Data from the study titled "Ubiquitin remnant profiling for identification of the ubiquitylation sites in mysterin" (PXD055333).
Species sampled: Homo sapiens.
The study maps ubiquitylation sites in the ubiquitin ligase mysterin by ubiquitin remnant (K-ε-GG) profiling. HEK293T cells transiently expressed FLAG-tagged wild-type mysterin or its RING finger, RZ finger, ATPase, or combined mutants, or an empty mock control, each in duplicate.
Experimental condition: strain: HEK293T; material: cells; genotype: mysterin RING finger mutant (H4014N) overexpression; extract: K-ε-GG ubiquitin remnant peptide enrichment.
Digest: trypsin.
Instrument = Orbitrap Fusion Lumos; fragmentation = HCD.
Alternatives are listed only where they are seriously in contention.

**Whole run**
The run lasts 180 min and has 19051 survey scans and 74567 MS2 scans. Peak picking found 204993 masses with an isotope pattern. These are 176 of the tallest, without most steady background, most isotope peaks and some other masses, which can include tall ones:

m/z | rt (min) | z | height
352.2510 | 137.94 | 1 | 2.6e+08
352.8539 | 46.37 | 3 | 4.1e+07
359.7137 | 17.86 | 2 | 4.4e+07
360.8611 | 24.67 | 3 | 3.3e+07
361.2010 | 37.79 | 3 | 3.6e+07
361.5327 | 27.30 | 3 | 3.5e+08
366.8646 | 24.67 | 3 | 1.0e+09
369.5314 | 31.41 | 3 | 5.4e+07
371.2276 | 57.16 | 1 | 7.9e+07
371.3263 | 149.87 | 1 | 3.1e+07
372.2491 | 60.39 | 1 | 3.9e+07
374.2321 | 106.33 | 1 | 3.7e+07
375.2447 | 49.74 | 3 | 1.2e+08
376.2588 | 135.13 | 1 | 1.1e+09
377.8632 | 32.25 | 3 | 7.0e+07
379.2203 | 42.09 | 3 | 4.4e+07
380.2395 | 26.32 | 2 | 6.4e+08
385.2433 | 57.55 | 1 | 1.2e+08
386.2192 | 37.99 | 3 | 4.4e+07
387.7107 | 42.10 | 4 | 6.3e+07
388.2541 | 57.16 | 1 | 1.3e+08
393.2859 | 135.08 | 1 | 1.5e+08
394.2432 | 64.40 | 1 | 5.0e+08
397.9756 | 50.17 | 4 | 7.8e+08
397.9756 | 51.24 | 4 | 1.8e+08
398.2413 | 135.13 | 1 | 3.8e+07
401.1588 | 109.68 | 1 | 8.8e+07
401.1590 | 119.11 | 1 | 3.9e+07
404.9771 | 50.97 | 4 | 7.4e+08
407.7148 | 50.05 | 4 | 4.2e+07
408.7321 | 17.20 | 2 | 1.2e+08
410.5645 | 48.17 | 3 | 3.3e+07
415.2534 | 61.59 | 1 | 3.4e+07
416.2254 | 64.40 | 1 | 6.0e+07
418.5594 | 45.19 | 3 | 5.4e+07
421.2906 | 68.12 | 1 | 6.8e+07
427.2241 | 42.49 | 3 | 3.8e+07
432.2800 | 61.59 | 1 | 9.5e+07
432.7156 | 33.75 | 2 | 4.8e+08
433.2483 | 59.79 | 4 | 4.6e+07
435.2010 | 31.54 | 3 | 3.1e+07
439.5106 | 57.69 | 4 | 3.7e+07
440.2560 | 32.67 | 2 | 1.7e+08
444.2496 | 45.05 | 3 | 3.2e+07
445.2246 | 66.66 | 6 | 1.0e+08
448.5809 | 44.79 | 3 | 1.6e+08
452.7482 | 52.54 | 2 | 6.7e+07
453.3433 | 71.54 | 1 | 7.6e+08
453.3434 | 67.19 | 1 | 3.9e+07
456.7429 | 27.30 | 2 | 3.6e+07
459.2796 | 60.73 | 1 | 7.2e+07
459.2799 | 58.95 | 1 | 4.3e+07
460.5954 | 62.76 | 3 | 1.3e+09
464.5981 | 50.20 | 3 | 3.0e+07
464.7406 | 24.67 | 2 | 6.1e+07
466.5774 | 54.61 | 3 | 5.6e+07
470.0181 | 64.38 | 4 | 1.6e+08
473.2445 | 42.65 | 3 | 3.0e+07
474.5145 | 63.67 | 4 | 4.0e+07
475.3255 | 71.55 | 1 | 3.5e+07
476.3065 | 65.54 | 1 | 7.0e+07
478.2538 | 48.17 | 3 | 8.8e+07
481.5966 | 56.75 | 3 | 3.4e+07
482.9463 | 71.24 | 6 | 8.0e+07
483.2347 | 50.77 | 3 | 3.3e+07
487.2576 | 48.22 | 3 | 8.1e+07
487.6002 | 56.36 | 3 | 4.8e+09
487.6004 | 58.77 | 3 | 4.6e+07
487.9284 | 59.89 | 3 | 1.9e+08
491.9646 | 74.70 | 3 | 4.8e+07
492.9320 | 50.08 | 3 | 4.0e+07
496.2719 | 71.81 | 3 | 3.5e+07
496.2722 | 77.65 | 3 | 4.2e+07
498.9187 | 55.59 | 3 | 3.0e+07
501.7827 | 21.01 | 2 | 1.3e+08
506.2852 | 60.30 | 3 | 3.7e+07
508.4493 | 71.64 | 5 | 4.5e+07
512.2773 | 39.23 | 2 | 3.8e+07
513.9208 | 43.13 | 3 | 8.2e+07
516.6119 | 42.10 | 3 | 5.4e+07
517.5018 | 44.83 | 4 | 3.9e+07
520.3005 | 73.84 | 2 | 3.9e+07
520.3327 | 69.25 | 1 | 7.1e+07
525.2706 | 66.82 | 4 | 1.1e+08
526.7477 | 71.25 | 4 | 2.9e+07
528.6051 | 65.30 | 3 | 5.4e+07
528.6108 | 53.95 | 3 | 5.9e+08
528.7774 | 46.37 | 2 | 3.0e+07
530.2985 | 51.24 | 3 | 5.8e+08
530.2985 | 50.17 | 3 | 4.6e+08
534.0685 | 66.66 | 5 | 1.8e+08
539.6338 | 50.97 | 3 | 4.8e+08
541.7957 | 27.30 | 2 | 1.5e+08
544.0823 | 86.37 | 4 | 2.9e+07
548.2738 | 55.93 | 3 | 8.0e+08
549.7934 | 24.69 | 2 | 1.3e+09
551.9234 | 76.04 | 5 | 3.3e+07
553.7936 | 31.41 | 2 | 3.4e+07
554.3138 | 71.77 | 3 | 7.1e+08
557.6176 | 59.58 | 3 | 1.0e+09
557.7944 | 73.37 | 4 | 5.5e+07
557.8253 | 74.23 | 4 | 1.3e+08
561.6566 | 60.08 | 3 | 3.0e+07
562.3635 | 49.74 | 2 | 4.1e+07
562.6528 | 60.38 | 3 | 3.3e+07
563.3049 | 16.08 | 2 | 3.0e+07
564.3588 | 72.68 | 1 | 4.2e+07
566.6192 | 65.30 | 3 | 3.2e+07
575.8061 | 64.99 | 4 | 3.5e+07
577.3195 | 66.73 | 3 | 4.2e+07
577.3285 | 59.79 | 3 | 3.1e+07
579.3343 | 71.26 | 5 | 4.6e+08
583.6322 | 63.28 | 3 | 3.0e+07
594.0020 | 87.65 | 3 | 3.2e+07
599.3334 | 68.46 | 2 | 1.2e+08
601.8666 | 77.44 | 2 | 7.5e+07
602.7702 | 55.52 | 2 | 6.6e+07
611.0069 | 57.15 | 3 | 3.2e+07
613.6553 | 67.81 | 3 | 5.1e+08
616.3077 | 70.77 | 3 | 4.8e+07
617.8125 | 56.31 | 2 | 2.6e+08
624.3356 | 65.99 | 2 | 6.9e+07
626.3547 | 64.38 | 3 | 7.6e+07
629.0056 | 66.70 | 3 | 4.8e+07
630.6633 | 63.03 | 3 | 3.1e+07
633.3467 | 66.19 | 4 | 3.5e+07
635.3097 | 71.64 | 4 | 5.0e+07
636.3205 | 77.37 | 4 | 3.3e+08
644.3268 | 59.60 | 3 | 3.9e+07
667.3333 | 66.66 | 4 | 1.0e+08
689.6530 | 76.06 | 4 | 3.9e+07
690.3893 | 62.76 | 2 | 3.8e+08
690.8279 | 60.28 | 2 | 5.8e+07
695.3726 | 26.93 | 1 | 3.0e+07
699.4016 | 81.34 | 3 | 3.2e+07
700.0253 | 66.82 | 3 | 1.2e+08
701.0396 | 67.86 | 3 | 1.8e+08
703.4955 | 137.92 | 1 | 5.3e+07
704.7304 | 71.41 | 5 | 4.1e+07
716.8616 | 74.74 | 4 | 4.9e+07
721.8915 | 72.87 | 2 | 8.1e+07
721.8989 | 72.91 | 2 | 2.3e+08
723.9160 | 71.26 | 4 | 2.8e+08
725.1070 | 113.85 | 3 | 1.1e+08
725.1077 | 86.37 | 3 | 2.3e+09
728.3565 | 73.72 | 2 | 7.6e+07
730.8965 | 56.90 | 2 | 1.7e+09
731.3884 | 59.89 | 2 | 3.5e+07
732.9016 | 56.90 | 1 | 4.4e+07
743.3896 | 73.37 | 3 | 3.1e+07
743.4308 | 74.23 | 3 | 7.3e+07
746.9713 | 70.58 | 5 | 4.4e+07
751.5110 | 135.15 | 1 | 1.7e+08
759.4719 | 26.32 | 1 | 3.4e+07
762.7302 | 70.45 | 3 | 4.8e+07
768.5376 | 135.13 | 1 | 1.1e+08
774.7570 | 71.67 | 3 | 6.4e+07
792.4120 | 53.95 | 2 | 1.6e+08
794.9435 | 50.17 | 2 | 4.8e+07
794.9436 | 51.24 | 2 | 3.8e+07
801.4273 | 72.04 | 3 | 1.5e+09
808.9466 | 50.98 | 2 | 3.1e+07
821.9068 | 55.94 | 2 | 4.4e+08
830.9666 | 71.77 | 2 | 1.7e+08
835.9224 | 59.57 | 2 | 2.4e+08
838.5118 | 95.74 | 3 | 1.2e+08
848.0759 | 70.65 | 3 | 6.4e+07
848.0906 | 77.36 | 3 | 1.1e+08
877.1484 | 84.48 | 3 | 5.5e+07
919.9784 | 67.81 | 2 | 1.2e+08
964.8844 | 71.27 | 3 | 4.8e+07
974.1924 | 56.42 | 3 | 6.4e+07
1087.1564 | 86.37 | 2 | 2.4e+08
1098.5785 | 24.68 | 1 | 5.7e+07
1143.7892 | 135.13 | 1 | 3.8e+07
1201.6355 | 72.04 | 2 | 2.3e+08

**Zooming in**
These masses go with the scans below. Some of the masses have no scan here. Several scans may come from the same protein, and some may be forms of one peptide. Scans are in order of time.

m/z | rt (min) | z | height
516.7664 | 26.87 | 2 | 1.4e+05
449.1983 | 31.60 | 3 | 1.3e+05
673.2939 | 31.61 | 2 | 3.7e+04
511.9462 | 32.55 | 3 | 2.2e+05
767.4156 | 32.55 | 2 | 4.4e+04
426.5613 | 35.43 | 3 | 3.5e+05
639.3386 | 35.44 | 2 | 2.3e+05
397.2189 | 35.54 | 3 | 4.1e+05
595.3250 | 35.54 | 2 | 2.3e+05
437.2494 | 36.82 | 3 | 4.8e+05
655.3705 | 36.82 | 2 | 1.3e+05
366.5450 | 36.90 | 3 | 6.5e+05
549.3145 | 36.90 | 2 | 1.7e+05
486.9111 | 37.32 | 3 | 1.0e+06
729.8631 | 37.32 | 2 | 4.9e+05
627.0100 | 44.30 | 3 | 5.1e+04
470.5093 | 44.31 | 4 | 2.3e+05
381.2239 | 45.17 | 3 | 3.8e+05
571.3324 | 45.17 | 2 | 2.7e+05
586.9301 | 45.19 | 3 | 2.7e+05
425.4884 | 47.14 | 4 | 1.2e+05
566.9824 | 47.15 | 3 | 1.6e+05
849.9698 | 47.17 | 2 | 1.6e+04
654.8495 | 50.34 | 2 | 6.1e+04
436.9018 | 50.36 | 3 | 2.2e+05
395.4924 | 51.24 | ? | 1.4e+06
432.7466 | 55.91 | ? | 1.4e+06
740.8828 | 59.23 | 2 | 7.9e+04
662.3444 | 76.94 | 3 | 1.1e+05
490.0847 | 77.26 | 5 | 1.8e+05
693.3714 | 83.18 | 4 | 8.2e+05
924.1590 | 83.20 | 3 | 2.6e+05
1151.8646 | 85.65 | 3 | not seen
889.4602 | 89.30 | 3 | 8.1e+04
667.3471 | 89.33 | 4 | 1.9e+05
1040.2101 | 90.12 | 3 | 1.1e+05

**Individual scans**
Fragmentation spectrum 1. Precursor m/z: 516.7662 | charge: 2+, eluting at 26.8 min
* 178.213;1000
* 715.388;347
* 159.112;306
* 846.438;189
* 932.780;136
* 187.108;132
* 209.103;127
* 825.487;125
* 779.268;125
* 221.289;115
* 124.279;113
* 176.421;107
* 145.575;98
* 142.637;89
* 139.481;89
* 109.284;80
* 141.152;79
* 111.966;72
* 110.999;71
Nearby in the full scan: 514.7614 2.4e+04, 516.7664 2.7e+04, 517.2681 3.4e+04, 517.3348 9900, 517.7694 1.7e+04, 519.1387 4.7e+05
Peak identities:
715.388: y6
846.438: y7
187.108: b2
159.112: a2
Ranking:
* SVMGPK(+114.04)GSR (90%)
From: Vigilin (HDLBP, Q00341)

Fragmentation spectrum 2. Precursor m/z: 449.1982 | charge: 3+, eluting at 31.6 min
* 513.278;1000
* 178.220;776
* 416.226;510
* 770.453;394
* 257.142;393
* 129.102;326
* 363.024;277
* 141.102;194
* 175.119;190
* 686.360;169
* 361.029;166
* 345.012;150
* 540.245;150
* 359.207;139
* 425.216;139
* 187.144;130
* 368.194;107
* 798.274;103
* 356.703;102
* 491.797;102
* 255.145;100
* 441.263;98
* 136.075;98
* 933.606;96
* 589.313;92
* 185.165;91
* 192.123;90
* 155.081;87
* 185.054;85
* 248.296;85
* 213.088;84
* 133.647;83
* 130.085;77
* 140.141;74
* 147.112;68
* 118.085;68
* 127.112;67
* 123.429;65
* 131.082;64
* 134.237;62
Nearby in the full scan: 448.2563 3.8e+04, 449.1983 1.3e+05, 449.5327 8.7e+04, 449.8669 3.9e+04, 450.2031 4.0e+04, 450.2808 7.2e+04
Peak identities:
175.119: y1
359.207: y3
416.226: y4
513.278: y5
257.142: y5²⁺
255.145: y2-NH3
425.216: b3-H2O
540.245: b4-H2O
Ranking:
* EAK(+114.04)DC(+57.02)DPGSPR (90%)
From: Vigilin (HDLBP, Q00341)

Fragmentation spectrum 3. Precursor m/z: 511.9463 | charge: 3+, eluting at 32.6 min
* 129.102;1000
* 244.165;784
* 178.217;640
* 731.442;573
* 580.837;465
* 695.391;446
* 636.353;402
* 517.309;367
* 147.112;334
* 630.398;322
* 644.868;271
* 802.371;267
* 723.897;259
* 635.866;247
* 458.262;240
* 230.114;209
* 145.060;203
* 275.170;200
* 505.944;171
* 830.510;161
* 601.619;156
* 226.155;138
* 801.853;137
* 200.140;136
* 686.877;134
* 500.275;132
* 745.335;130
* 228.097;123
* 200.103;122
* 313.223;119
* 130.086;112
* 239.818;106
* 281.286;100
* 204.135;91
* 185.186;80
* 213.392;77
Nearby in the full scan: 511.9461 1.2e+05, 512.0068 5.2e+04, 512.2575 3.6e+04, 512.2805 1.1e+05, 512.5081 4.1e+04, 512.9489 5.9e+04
Peak identities:
147.112: y1
275.170: y3
517.309: y4
630.398: y5
731.442: y6
830.510: y7
580.837: y10²⁺
644.868: y11²⁺
695.391: y12²⁺
723.897: y13²⁺
145.060: b2
129.102: y1-H2O
130.086: y1-NH3
200.140: y2-H2O
500.275: y4-NH3
635.866: y11-H2O²⁺
636.353: y11-NH3²⁺
686.877: y12-NH3²⁺
228.097: b3-H2O
505.944: precursor-H2O³⁺
230.114: int TQ
Ranking:
* SGTQSDKVTLK(+114.04)GAK (99%)
From: Vigilin (HDLBP, Q00341)

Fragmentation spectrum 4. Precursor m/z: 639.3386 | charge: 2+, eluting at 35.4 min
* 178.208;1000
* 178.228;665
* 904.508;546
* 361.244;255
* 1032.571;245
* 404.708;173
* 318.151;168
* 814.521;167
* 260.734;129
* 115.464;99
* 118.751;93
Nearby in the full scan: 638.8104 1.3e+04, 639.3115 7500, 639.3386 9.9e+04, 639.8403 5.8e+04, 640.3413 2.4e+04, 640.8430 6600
Peak identities:
361.244: y3
904.508: y7
1032.571: y8
Ranking:
* SGTQSDK(+114.04)VTLK (90%)
From: Vigilin (HDLBP, Q00341)

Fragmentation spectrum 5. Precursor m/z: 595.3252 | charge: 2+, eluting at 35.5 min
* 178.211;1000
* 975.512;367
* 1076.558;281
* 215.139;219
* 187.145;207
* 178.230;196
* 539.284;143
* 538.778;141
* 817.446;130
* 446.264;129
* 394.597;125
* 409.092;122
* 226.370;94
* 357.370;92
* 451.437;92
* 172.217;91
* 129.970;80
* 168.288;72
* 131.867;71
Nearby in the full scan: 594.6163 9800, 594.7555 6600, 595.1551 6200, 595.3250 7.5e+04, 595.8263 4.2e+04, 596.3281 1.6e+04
Peak identities:
446.264: y4
817.446: y6
975.512: y8
1076.558: y9
538.778: y9²⁺
215.139: b2
187.145: a2
539.284: y9²⁺ isotope
Ranking:
* ITGTK(+114.04)EGIEK (85%)
From: Vigilin (HDLBP, Q00341)

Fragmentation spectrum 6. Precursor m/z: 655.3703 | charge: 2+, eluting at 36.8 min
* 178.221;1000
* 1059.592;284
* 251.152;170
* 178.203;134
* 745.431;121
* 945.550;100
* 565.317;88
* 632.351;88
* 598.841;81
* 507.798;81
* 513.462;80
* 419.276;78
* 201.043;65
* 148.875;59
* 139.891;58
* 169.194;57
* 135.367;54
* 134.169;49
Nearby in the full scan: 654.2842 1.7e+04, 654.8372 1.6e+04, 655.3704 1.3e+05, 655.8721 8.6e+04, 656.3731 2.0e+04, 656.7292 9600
Peak identities:
632.351: y5
745.431: y6
945.550: y8
1059.592: y9
251.152: b2
565.317: b5
Ranking:
* LHNSLIGTK(+114.04)GR (90%)
From: Vigilin (HDLBP, Q00341)

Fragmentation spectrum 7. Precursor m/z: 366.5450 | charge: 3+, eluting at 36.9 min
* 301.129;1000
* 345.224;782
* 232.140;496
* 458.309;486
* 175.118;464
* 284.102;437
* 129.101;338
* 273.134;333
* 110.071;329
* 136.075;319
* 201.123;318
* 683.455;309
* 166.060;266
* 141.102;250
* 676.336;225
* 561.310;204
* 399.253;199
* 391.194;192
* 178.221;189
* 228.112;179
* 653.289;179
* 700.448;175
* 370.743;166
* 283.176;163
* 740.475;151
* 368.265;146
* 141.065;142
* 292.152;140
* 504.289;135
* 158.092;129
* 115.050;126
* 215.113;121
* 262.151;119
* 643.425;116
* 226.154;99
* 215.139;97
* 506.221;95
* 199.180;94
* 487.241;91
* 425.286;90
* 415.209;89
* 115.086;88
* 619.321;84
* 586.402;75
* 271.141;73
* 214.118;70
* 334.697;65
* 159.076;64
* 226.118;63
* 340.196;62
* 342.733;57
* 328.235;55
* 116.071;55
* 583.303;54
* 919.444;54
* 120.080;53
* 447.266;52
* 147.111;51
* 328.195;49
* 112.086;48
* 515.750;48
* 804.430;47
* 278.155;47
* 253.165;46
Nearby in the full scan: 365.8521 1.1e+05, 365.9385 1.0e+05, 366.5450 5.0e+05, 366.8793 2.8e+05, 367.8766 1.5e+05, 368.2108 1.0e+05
Peak identities:
175.118: y1
232.140: y2
345.224: y3
458.309: y4
700.448: y5
399.253: y6²⁺
301.129: b2
158.092: y1-NH3
215.113: y2-NH3
328.195: y3-NH3
273.134: a2
340.196: int PK(+114.04)
110.071: immonium H
112.086: immonium R-NH3
136.075: immonium Y
Ranking:
* YHPK(+114.04)IIGR (99%)
From: Vigilin (HDLBP, Q00341)

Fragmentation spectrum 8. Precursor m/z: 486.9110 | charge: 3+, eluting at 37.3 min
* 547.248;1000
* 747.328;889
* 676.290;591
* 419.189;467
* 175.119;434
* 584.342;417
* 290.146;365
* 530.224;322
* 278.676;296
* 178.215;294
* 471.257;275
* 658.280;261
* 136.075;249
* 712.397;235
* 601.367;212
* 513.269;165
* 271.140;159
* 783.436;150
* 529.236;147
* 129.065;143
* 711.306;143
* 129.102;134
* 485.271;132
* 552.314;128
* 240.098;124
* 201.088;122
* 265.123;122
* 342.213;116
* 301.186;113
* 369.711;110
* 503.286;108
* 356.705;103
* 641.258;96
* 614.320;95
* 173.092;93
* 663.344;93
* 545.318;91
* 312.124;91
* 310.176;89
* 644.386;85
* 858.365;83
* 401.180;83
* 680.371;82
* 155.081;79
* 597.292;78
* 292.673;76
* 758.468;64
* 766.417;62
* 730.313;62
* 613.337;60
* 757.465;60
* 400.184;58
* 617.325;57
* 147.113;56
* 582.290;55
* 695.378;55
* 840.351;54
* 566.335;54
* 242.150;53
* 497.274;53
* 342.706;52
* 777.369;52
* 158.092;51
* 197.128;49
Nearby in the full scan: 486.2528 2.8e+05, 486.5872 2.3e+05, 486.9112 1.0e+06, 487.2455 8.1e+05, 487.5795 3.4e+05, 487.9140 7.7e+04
Peak identities:
175.119: y1
290.146: y2
419.189: y3
547.248: y4
676.290: y5
747.328: y6
342.213: b2
471.257: b3
584.342: b4
292.673: b4²⁺
712.397: b5
356.705: b5²⁺
783.436: b6
158.092: y1-NH3
401.180: y3-H2O
529.236: y4-H2O
530.224: y4-NH3
265.123: y4-H2O²⁺
658.280: y5-H2O
858.365: y7-NH3
566.335: b4-H2O
695.378: b5-NH3
766.417: b6-NH3
173.092: int AE-CO
201.088: int AE
242.150: int LQ
485.271: int K(+114.04)EL
Ranking:
* VK(+114.04)ELQAEQEDR (98%)
From: Vigilin (HDLBP, Q00341)

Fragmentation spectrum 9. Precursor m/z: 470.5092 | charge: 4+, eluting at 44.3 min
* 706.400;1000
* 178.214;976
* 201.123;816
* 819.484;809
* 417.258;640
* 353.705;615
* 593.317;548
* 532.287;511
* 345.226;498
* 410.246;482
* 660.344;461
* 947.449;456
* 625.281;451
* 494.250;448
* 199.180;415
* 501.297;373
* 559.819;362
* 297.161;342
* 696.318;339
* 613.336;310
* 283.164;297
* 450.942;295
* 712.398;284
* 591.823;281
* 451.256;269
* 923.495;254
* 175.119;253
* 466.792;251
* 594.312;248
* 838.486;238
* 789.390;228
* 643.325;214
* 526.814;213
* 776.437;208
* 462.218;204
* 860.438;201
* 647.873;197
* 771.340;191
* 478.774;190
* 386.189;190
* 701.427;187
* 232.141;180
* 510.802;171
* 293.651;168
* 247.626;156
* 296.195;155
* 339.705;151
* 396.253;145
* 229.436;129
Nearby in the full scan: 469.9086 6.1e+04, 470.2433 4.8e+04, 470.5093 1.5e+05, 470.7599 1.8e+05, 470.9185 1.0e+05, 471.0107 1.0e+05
Peak identities:
175.119: y1
417.258: y2
532.287: y3
660.344: y4
789.390: y5
860.438: y6
947.449: y7
494.250: b4
247.626: b4²⁺
593.317: b5
297.161: b5²⁺
706.400: b6
353.705: b6²⁺
819.484: b7
410.246: b7²⁺
466.792: b8²⁺
643.325: y4-NH3
386.189: y5-H2O²⁺
501.297: b9-H2O²⁺
201.123: int IS
Ranking:
* ARHEVLLISAEQDK(+114.04)R (99%)
From: Vigilin (HDLBP, Q00341)

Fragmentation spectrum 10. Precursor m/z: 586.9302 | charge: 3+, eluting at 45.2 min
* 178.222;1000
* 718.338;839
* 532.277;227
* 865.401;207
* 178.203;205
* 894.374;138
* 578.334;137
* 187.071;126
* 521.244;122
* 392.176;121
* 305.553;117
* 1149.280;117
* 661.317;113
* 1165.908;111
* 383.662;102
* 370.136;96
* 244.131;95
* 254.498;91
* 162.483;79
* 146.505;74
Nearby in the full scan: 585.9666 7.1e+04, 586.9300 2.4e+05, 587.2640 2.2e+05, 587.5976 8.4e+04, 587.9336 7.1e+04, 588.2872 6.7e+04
Peak identities:
532.277: y5
661.317: y6
718.338: y7
865.401: y8
521.244: b3
383.662: b5²⁺
894.374: b6
187.071: int GE
Ranking:
* YK(+114.04)DMNQFGEGEQAK (90%)
From: Vigilin (HDLBP, Q00341)

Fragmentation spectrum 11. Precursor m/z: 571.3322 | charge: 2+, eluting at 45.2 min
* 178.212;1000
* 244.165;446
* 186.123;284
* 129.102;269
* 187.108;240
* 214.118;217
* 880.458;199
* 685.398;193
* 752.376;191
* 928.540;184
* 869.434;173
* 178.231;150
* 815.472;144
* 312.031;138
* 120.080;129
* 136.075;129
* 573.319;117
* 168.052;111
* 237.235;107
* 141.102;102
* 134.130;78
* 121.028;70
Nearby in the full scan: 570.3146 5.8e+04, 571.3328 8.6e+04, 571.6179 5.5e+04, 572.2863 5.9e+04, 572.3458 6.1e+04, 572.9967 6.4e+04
Peak identities:
244.165: y2
573.319: y5
815.472: y6
928.540: y7
214.118: b2
129.102: y1-H2O
186.123: a2
Ranking:
* NVIK(+114.04)TLDPK (99%)
From: Protein Hook homolog 1 (HOOK1, Q9UJC3)

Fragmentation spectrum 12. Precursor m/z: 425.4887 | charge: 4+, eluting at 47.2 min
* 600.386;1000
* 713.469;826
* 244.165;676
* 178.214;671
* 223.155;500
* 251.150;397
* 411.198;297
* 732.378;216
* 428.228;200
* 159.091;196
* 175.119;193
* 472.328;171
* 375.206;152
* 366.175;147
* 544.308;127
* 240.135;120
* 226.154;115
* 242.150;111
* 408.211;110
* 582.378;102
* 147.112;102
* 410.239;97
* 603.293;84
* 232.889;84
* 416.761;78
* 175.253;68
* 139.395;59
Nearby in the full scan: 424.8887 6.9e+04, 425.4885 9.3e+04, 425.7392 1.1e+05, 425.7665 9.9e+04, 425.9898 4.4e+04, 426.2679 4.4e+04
Peak identities:
147.112: y1
244.165: y2
375.206: y3
732.378: y6
544.308: y8²⁺
428.228: b4
226.154: y2-H2O
411.198: b4-NH3
Ranking:
* KGQNLAK(+114.04)ITQQMPK (70%)
* K(+114.04)GQNLAKITQQMPK (20%)
From: Vigilin (HDLBP, Q00341)

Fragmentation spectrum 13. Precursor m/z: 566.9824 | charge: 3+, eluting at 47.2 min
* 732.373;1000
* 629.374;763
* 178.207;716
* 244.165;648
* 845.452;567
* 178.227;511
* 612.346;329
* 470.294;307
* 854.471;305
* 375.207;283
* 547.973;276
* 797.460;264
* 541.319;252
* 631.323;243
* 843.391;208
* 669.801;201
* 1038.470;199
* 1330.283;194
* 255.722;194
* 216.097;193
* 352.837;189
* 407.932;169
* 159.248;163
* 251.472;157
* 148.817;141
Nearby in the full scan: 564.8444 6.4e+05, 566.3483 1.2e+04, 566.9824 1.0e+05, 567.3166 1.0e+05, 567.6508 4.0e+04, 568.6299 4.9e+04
Peak identities:
244.165: y2
375.207: y3
631.323: y5
732.373: y6
845.452: y7
541.319: b5
612.346: b6
854.471: b7
Ranking:
* KGQNLAK(+114.04)ITQQMPK (99%)
From: Vigilin (HDLBP, Q00341)

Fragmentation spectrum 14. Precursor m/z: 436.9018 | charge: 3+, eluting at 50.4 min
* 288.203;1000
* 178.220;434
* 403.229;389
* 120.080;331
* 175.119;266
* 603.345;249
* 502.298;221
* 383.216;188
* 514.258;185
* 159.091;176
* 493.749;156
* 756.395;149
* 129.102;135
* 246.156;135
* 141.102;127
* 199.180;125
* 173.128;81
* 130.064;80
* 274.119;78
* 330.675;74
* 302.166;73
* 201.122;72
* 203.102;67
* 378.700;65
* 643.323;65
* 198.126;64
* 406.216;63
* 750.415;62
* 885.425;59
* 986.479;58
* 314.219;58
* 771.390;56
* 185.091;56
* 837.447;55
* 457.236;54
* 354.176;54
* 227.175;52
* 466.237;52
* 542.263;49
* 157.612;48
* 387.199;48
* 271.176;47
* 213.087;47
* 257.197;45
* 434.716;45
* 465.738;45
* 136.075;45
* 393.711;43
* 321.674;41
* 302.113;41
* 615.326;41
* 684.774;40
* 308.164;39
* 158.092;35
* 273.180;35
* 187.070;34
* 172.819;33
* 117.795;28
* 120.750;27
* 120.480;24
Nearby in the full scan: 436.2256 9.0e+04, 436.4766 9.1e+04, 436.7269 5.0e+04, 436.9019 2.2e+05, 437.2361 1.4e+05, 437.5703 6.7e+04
Peak identities:
175.119: y1
288.203: y2
403.229: y3
502.298: y4
603.345: y5
750.415: y6
837.447: y7
158.092: y1-NH3
271.176: y2-NH3
213.087: b2-NH3
173.128: int TV-CO
201.122: int TV
120.080: immonium F
Ranking:
* QTK(+114.04)SFTVDIR (99%)
From: Vigilin (HDLBP, Q00341)

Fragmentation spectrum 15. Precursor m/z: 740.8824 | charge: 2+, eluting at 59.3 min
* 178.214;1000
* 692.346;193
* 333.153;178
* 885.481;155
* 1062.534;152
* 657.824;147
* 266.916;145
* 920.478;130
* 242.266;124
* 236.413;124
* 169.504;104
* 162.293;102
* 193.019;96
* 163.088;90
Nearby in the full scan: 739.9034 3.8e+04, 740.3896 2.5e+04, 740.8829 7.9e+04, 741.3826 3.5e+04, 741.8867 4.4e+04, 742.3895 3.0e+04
Peak identities:
692.346: y6
1062.534: y8
885.481: b7-NH3
Ranking:
* SLAFQK(+114.04)LGMESR (60%)
From: Protein Hook homolog 1 (HOOK1, Q9UJC3), if the peptide is right

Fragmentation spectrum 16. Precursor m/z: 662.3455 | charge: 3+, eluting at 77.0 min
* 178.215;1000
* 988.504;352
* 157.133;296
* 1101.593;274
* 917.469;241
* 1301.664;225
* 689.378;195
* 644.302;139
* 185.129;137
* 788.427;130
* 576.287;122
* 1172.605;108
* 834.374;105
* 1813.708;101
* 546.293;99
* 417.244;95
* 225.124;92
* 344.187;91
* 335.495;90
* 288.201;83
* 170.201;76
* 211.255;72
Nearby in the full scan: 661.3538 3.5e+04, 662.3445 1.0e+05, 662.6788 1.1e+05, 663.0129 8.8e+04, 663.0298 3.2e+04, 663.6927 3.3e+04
Peak identities:
288.201: y2
417.244: y3
546.293: y4
788.427: y5
917.469: y6
988.504: y7
1101.593: y8
1172.605: y9
1301.664: y10
185.129: b2
157.133: a2
Ranking:
* ALEELQEALAEK(+114.04)EELR (99%)
From: Protein Hook homolog 1 (HOOK1, Q9UJC3)

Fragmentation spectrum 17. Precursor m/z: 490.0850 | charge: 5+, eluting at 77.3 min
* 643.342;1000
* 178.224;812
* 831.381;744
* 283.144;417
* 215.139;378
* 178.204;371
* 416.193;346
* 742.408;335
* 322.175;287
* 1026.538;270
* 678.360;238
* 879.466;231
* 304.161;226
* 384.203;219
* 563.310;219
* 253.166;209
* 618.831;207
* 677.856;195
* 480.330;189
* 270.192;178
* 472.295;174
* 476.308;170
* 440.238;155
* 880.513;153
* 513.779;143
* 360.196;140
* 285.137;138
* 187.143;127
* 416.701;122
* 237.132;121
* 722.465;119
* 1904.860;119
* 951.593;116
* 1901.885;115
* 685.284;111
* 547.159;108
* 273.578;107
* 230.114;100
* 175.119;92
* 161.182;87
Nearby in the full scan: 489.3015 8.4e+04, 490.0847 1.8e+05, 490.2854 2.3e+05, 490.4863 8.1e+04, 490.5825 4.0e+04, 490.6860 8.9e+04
Peak identities:
175.119: y1
304.161: y2
643.342: y5
322.175: y5²⁺
742.408: y6
879.466: y7
440.238: y7²⁺
1026.538: y8
513.779: y8²⁺
563.310: y9²⁺
677.856: y11²⁺
270.192: b2
480.330: b4
722.465: b5
618.831: y10-NH3²⁺
253.166: b2-NH3
187.143: int IT-CO
215.139: int IT
230.114: int TQ
285.137: int FH
384.203: int VFH
678.360: y11²⁺ isotope
Ranking:
* IRPIK(+114.04)ASVITQVFHVPLEER (99%)
From: Vigilin (HDLBP, Q00341)

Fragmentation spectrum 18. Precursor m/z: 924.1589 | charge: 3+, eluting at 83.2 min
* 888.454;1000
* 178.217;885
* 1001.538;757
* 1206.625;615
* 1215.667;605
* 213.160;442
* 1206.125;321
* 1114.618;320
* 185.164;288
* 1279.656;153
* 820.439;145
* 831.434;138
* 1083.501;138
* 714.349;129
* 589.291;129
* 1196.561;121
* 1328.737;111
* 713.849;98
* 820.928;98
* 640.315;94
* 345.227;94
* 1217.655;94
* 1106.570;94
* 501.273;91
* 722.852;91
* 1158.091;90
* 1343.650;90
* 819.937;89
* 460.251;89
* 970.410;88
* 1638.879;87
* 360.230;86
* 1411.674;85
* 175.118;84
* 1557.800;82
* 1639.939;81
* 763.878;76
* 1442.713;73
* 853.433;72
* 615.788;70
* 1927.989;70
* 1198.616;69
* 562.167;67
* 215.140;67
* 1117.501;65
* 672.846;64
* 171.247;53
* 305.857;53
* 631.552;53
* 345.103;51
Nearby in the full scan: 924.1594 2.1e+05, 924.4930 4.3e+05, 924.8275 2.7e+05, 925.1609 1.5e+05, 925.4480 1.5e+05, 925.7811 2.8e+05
Peak identities:
175.118: y1
345.227: y3
460.251: y4
589.291: y5
831.434: y6
888.454: y7
1001.538: y8
501.273: y8²⁺
1114.618: y9
1215.667: y10
1206.125: y21²⁺
1279.656: y22²⁺
213.160: b2
360.230: b3
1442.713: b13
185.164: a2
215.140: int IT
1206.625: y21²⁺ isotope
Ranking:
* VIFPAAEDKDQDLITIIGK(+114.04)EDAVR (99%)
From: Vigilin (HDLBP, Q00341)

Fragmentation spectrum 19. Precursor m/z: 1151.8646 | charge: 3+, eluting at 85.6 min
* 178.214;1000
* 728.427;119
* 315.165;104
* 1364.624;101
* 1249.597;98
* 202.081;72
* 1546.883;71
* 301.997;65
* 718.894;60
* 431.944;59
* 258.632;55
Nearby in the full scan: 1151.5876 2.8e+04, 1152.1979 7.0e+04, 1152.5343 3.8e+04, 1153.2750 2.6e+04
Peak identities:
728.427: y7
1249.597: y12
1364.624: y13
202.081: b2
315.165: b3
Ranking:
* NSLVSENEMMNEK(+114.04)LDQLDGSFDDPNTVVAK (60%)
From: Protein Hook homolog 1 (HOOK1, Q9UJC3), if the peptide is right

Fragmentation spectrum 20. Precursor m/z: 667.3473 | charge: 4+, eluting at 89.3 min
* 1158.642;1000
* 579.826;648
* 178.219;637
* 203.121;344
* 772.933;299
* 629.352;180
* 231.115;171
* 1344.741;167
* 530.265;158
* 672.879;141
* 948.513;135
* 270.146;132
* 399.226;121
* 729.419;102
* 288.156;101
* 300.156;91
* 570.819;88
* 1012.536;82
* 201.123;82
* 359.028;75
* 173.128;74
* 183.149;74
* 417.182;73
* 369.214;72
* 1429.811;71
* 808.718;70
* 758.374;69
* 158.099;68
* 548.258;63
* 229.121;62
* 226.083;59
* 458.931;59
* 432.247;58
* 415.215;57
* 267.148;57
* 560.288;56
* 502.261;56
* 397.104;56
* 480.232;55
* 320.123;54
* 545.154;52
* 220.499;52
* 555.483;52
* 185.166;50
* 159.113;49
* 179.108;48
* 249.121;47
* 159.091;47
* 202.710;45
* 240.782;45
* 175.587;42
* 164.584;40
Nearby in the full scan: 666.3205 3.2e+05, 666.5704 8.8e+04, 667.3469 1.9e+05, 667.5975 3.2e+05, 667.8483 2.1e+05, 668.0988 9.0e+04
Peak identities:
948.513: y6
1158.642: y8
579.826: y8²⁺
629.352: y9²⁺
1344.741: y10
672.879: y10²⁺
729.419: y11²⁺
772.933: y12²⁺
231.115: b2
417.182: b4
530.265: b5
758.374: b7
267.148: y2-NH3
203.121: a2
173.128: int SI-CO
201.123: int SI
229.121: int DL
270.146: int SIS-H2O
288.156: int SIS
300.156: int ADL
399.226: int VADL
Ranking:
* MVADLVENSYSISVPIFK(+114.04)QFHK (50%)
* MVADLVENSYSISVPIFKQFHK(+114.04) (35%)
From: Vigilin (HDLBP, Q00341)

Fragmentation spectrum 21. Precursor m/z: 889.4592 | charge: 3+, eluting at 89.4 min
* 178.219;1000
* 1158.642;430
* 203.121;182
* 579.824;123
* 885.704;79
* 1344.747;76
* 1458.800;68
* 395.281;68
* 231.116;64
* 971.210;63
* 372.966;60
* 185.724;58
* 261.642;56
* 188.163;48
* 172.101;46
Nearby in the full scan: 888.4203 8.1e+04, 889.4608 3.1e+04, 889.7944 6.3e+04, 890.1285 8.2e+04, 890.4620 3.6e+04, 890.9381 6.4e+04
Peak identities:
1158.642: y8
579.824: y8²⁺
1344.747: y10
231.116: b2
203.121: a2
Ranking:
* MVADLVENSYSISVPIFK(+114.04)QFHK (55%)
From: Vigilin (HDLBP, Q00341), if the peptide is right

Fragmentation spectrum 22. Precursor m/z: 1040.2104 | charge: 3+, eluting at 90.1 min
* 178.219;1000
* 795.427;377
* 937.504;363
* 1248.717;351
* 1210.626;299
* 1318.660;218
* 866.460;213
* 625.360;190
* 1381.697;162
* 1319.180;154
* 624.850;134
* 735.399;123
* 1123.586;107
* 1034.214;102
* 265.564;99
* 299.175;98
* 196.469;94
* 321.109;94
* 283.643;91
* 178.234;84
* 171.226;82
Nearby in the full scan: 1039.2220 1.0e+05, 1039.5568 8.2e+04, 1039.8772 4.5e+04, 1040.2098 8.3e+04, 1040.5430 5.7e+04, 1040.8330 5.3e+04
Peak identities:
795.427: y6
866.460: y7
937.504: y8
1123.586: y10
1210.626: y11
299.175: b3
1034.214: precursor-NH3³⁺
Ranking:
* LGQALTEVYAK(+114.04)ANSFTVSSVAAPSWLHR with an M+1 precursor (55%)
From: Vigilin (HDLBP, Q00341), if the peptide is right

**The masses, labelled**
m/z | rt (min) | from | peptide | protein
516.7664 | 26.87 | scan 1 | SVMGPK(+114.04)GSR | HDLBP
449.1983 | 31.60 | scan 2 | EAK(+114.04)DC(+57.02)DPGSPR | HDLBP
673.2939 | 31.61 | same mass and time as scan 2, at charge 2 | EAK(+114.04)DC(+57.02)DPGSPR | HDLBP
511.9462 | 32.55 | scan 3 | SGTQSDKVTLK(+114.04)GAK | HDLBP
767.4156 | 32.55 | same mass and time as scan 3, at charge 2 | SGTQSDKVTLK(+114.04)GAK | HDLBP
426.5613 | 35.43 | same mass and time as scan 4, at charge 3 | SGTQSDK(+114.04)VTLK | HDLBP
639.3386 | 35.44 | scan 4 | SGTQSDK(+114.04)VTLK | HDLBP
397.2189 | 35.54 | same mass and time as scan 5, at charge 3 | ITGTK(+114.04)EGIEK | HDLBP
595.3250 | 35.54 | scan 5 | ITGTK(+114.04)EGIEK | HDLBP
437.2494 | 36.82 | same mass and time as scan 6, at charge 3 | LHNSLIGTK(+114.04)GR | HDLBP
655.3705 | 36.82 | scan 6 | LHNSLIGTK(+114.04)GR | HDLBP
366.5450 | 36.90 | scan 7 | YHPK(+114.04)IIGR | HDLBP
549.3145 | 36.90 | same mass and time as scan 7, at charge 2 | YHPK(+114.04)IIGR | HDLBP
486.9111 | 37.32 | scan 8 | VK(+114.04)ELQAEQEDR | HDLBP
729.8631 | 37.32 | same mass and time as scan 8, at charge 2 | VK(+114.04)ELQAEQEDR | HDLBP
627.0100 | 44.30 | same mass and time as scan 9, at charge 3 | ARHEVLLISAEQDK(+114.04)R | HDLBP
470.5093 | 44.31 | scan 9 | ARHEVLLISAEQDK(+114.04)R | HDLBP
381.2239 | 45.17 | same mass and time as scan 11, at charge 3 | NVIK(+114.04)TLDPK | HOOK1
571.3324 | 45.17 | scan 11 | NVIK(+114.04)TLDPK | HOOK1
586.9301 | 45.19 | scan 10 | YK(+114.04)DMNQFGEGEQAK | HDLBP
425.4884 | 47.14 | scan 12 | KGQNLAK(+114.04)ITQQMPK (site uncertain) | HDLBP
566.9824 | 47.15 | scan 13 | KGQNLAK(+114.04)ITQQMPK | HDLBP
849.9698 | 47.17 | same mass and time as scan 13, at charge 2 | KGQNLAK(+114.04)ITQQMPK | HDLBP
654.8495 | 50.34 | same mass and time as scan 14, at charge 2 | QTK(+114.04)SFTVDIR | HDLBP
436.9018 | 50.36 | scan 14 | QTK(+114.04)SFTVDIR | HDLBP
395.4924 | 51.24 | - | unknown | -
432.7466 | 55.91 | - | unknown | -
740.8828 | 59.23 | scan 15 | SLAFQK(+114.04)LGMESR (uncertain) | HOOK1, if the peptide is right
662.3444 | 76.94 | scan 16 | ALEELQEALAEK(+114.04)EELR | HOOK1
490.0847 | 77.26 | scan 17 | IRPIK(+114.04)ASVITQVFHVPLEER | HDLBP
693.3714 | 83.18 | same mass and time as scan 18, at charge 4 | VIFPAAEDKDQDLITIIGK(+114.04)EDAVR | HDLBP
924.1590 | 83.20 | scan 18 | VIFPAAEDKDQDLITIIGK(+114.04)EDAVR | HDLBP
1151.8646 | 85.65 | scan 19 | NSLVSENEMMNEK(+114.04)LDQLDGSFDDPNTVVAK (uncertain) | HOOK1, if the peptide is right
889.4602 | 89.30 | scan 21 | MVADLVENSYSISVPIFK(+114.04)QFHK (uncertain) | HDLBP, if the peptide is right
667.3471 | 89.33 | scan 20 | MVADLVENSYSISVPIFK(+114.04)QFHK (site uncertain) | HDLBP
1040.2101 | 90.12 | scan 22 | LGQALTEVYAK(+114.04)ANSFTVSSVAAPSWLHR with an M+1 precursor (uncertain) | HDLBP, if the peptide is right

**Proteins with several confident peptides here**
- Scans 1, 2, 3, 4, 5, 6, 7, 8, 9, 10, 12, 13, 14, 17, 18 and 20: 15 peptides of Vigilin (HDLBP, Q00341). These scans cover residues 68-87, 89-102, 198-222, 383-396, 573-594, 664-674, 724-733, 761-784, 840-853, 887-895, 936-946, 1038-1048 and 1063-1070 of its 1268 residues. Scans 21 and 22 may belong here too.
- Scans 11 and 16: 2 peptides of Protein Hook homolog 1 (HOOK1, Q9UJC3). These scans cover residues 183-198 and 615-623 of its 728 residues. Scans 15 and 19 may belong here too.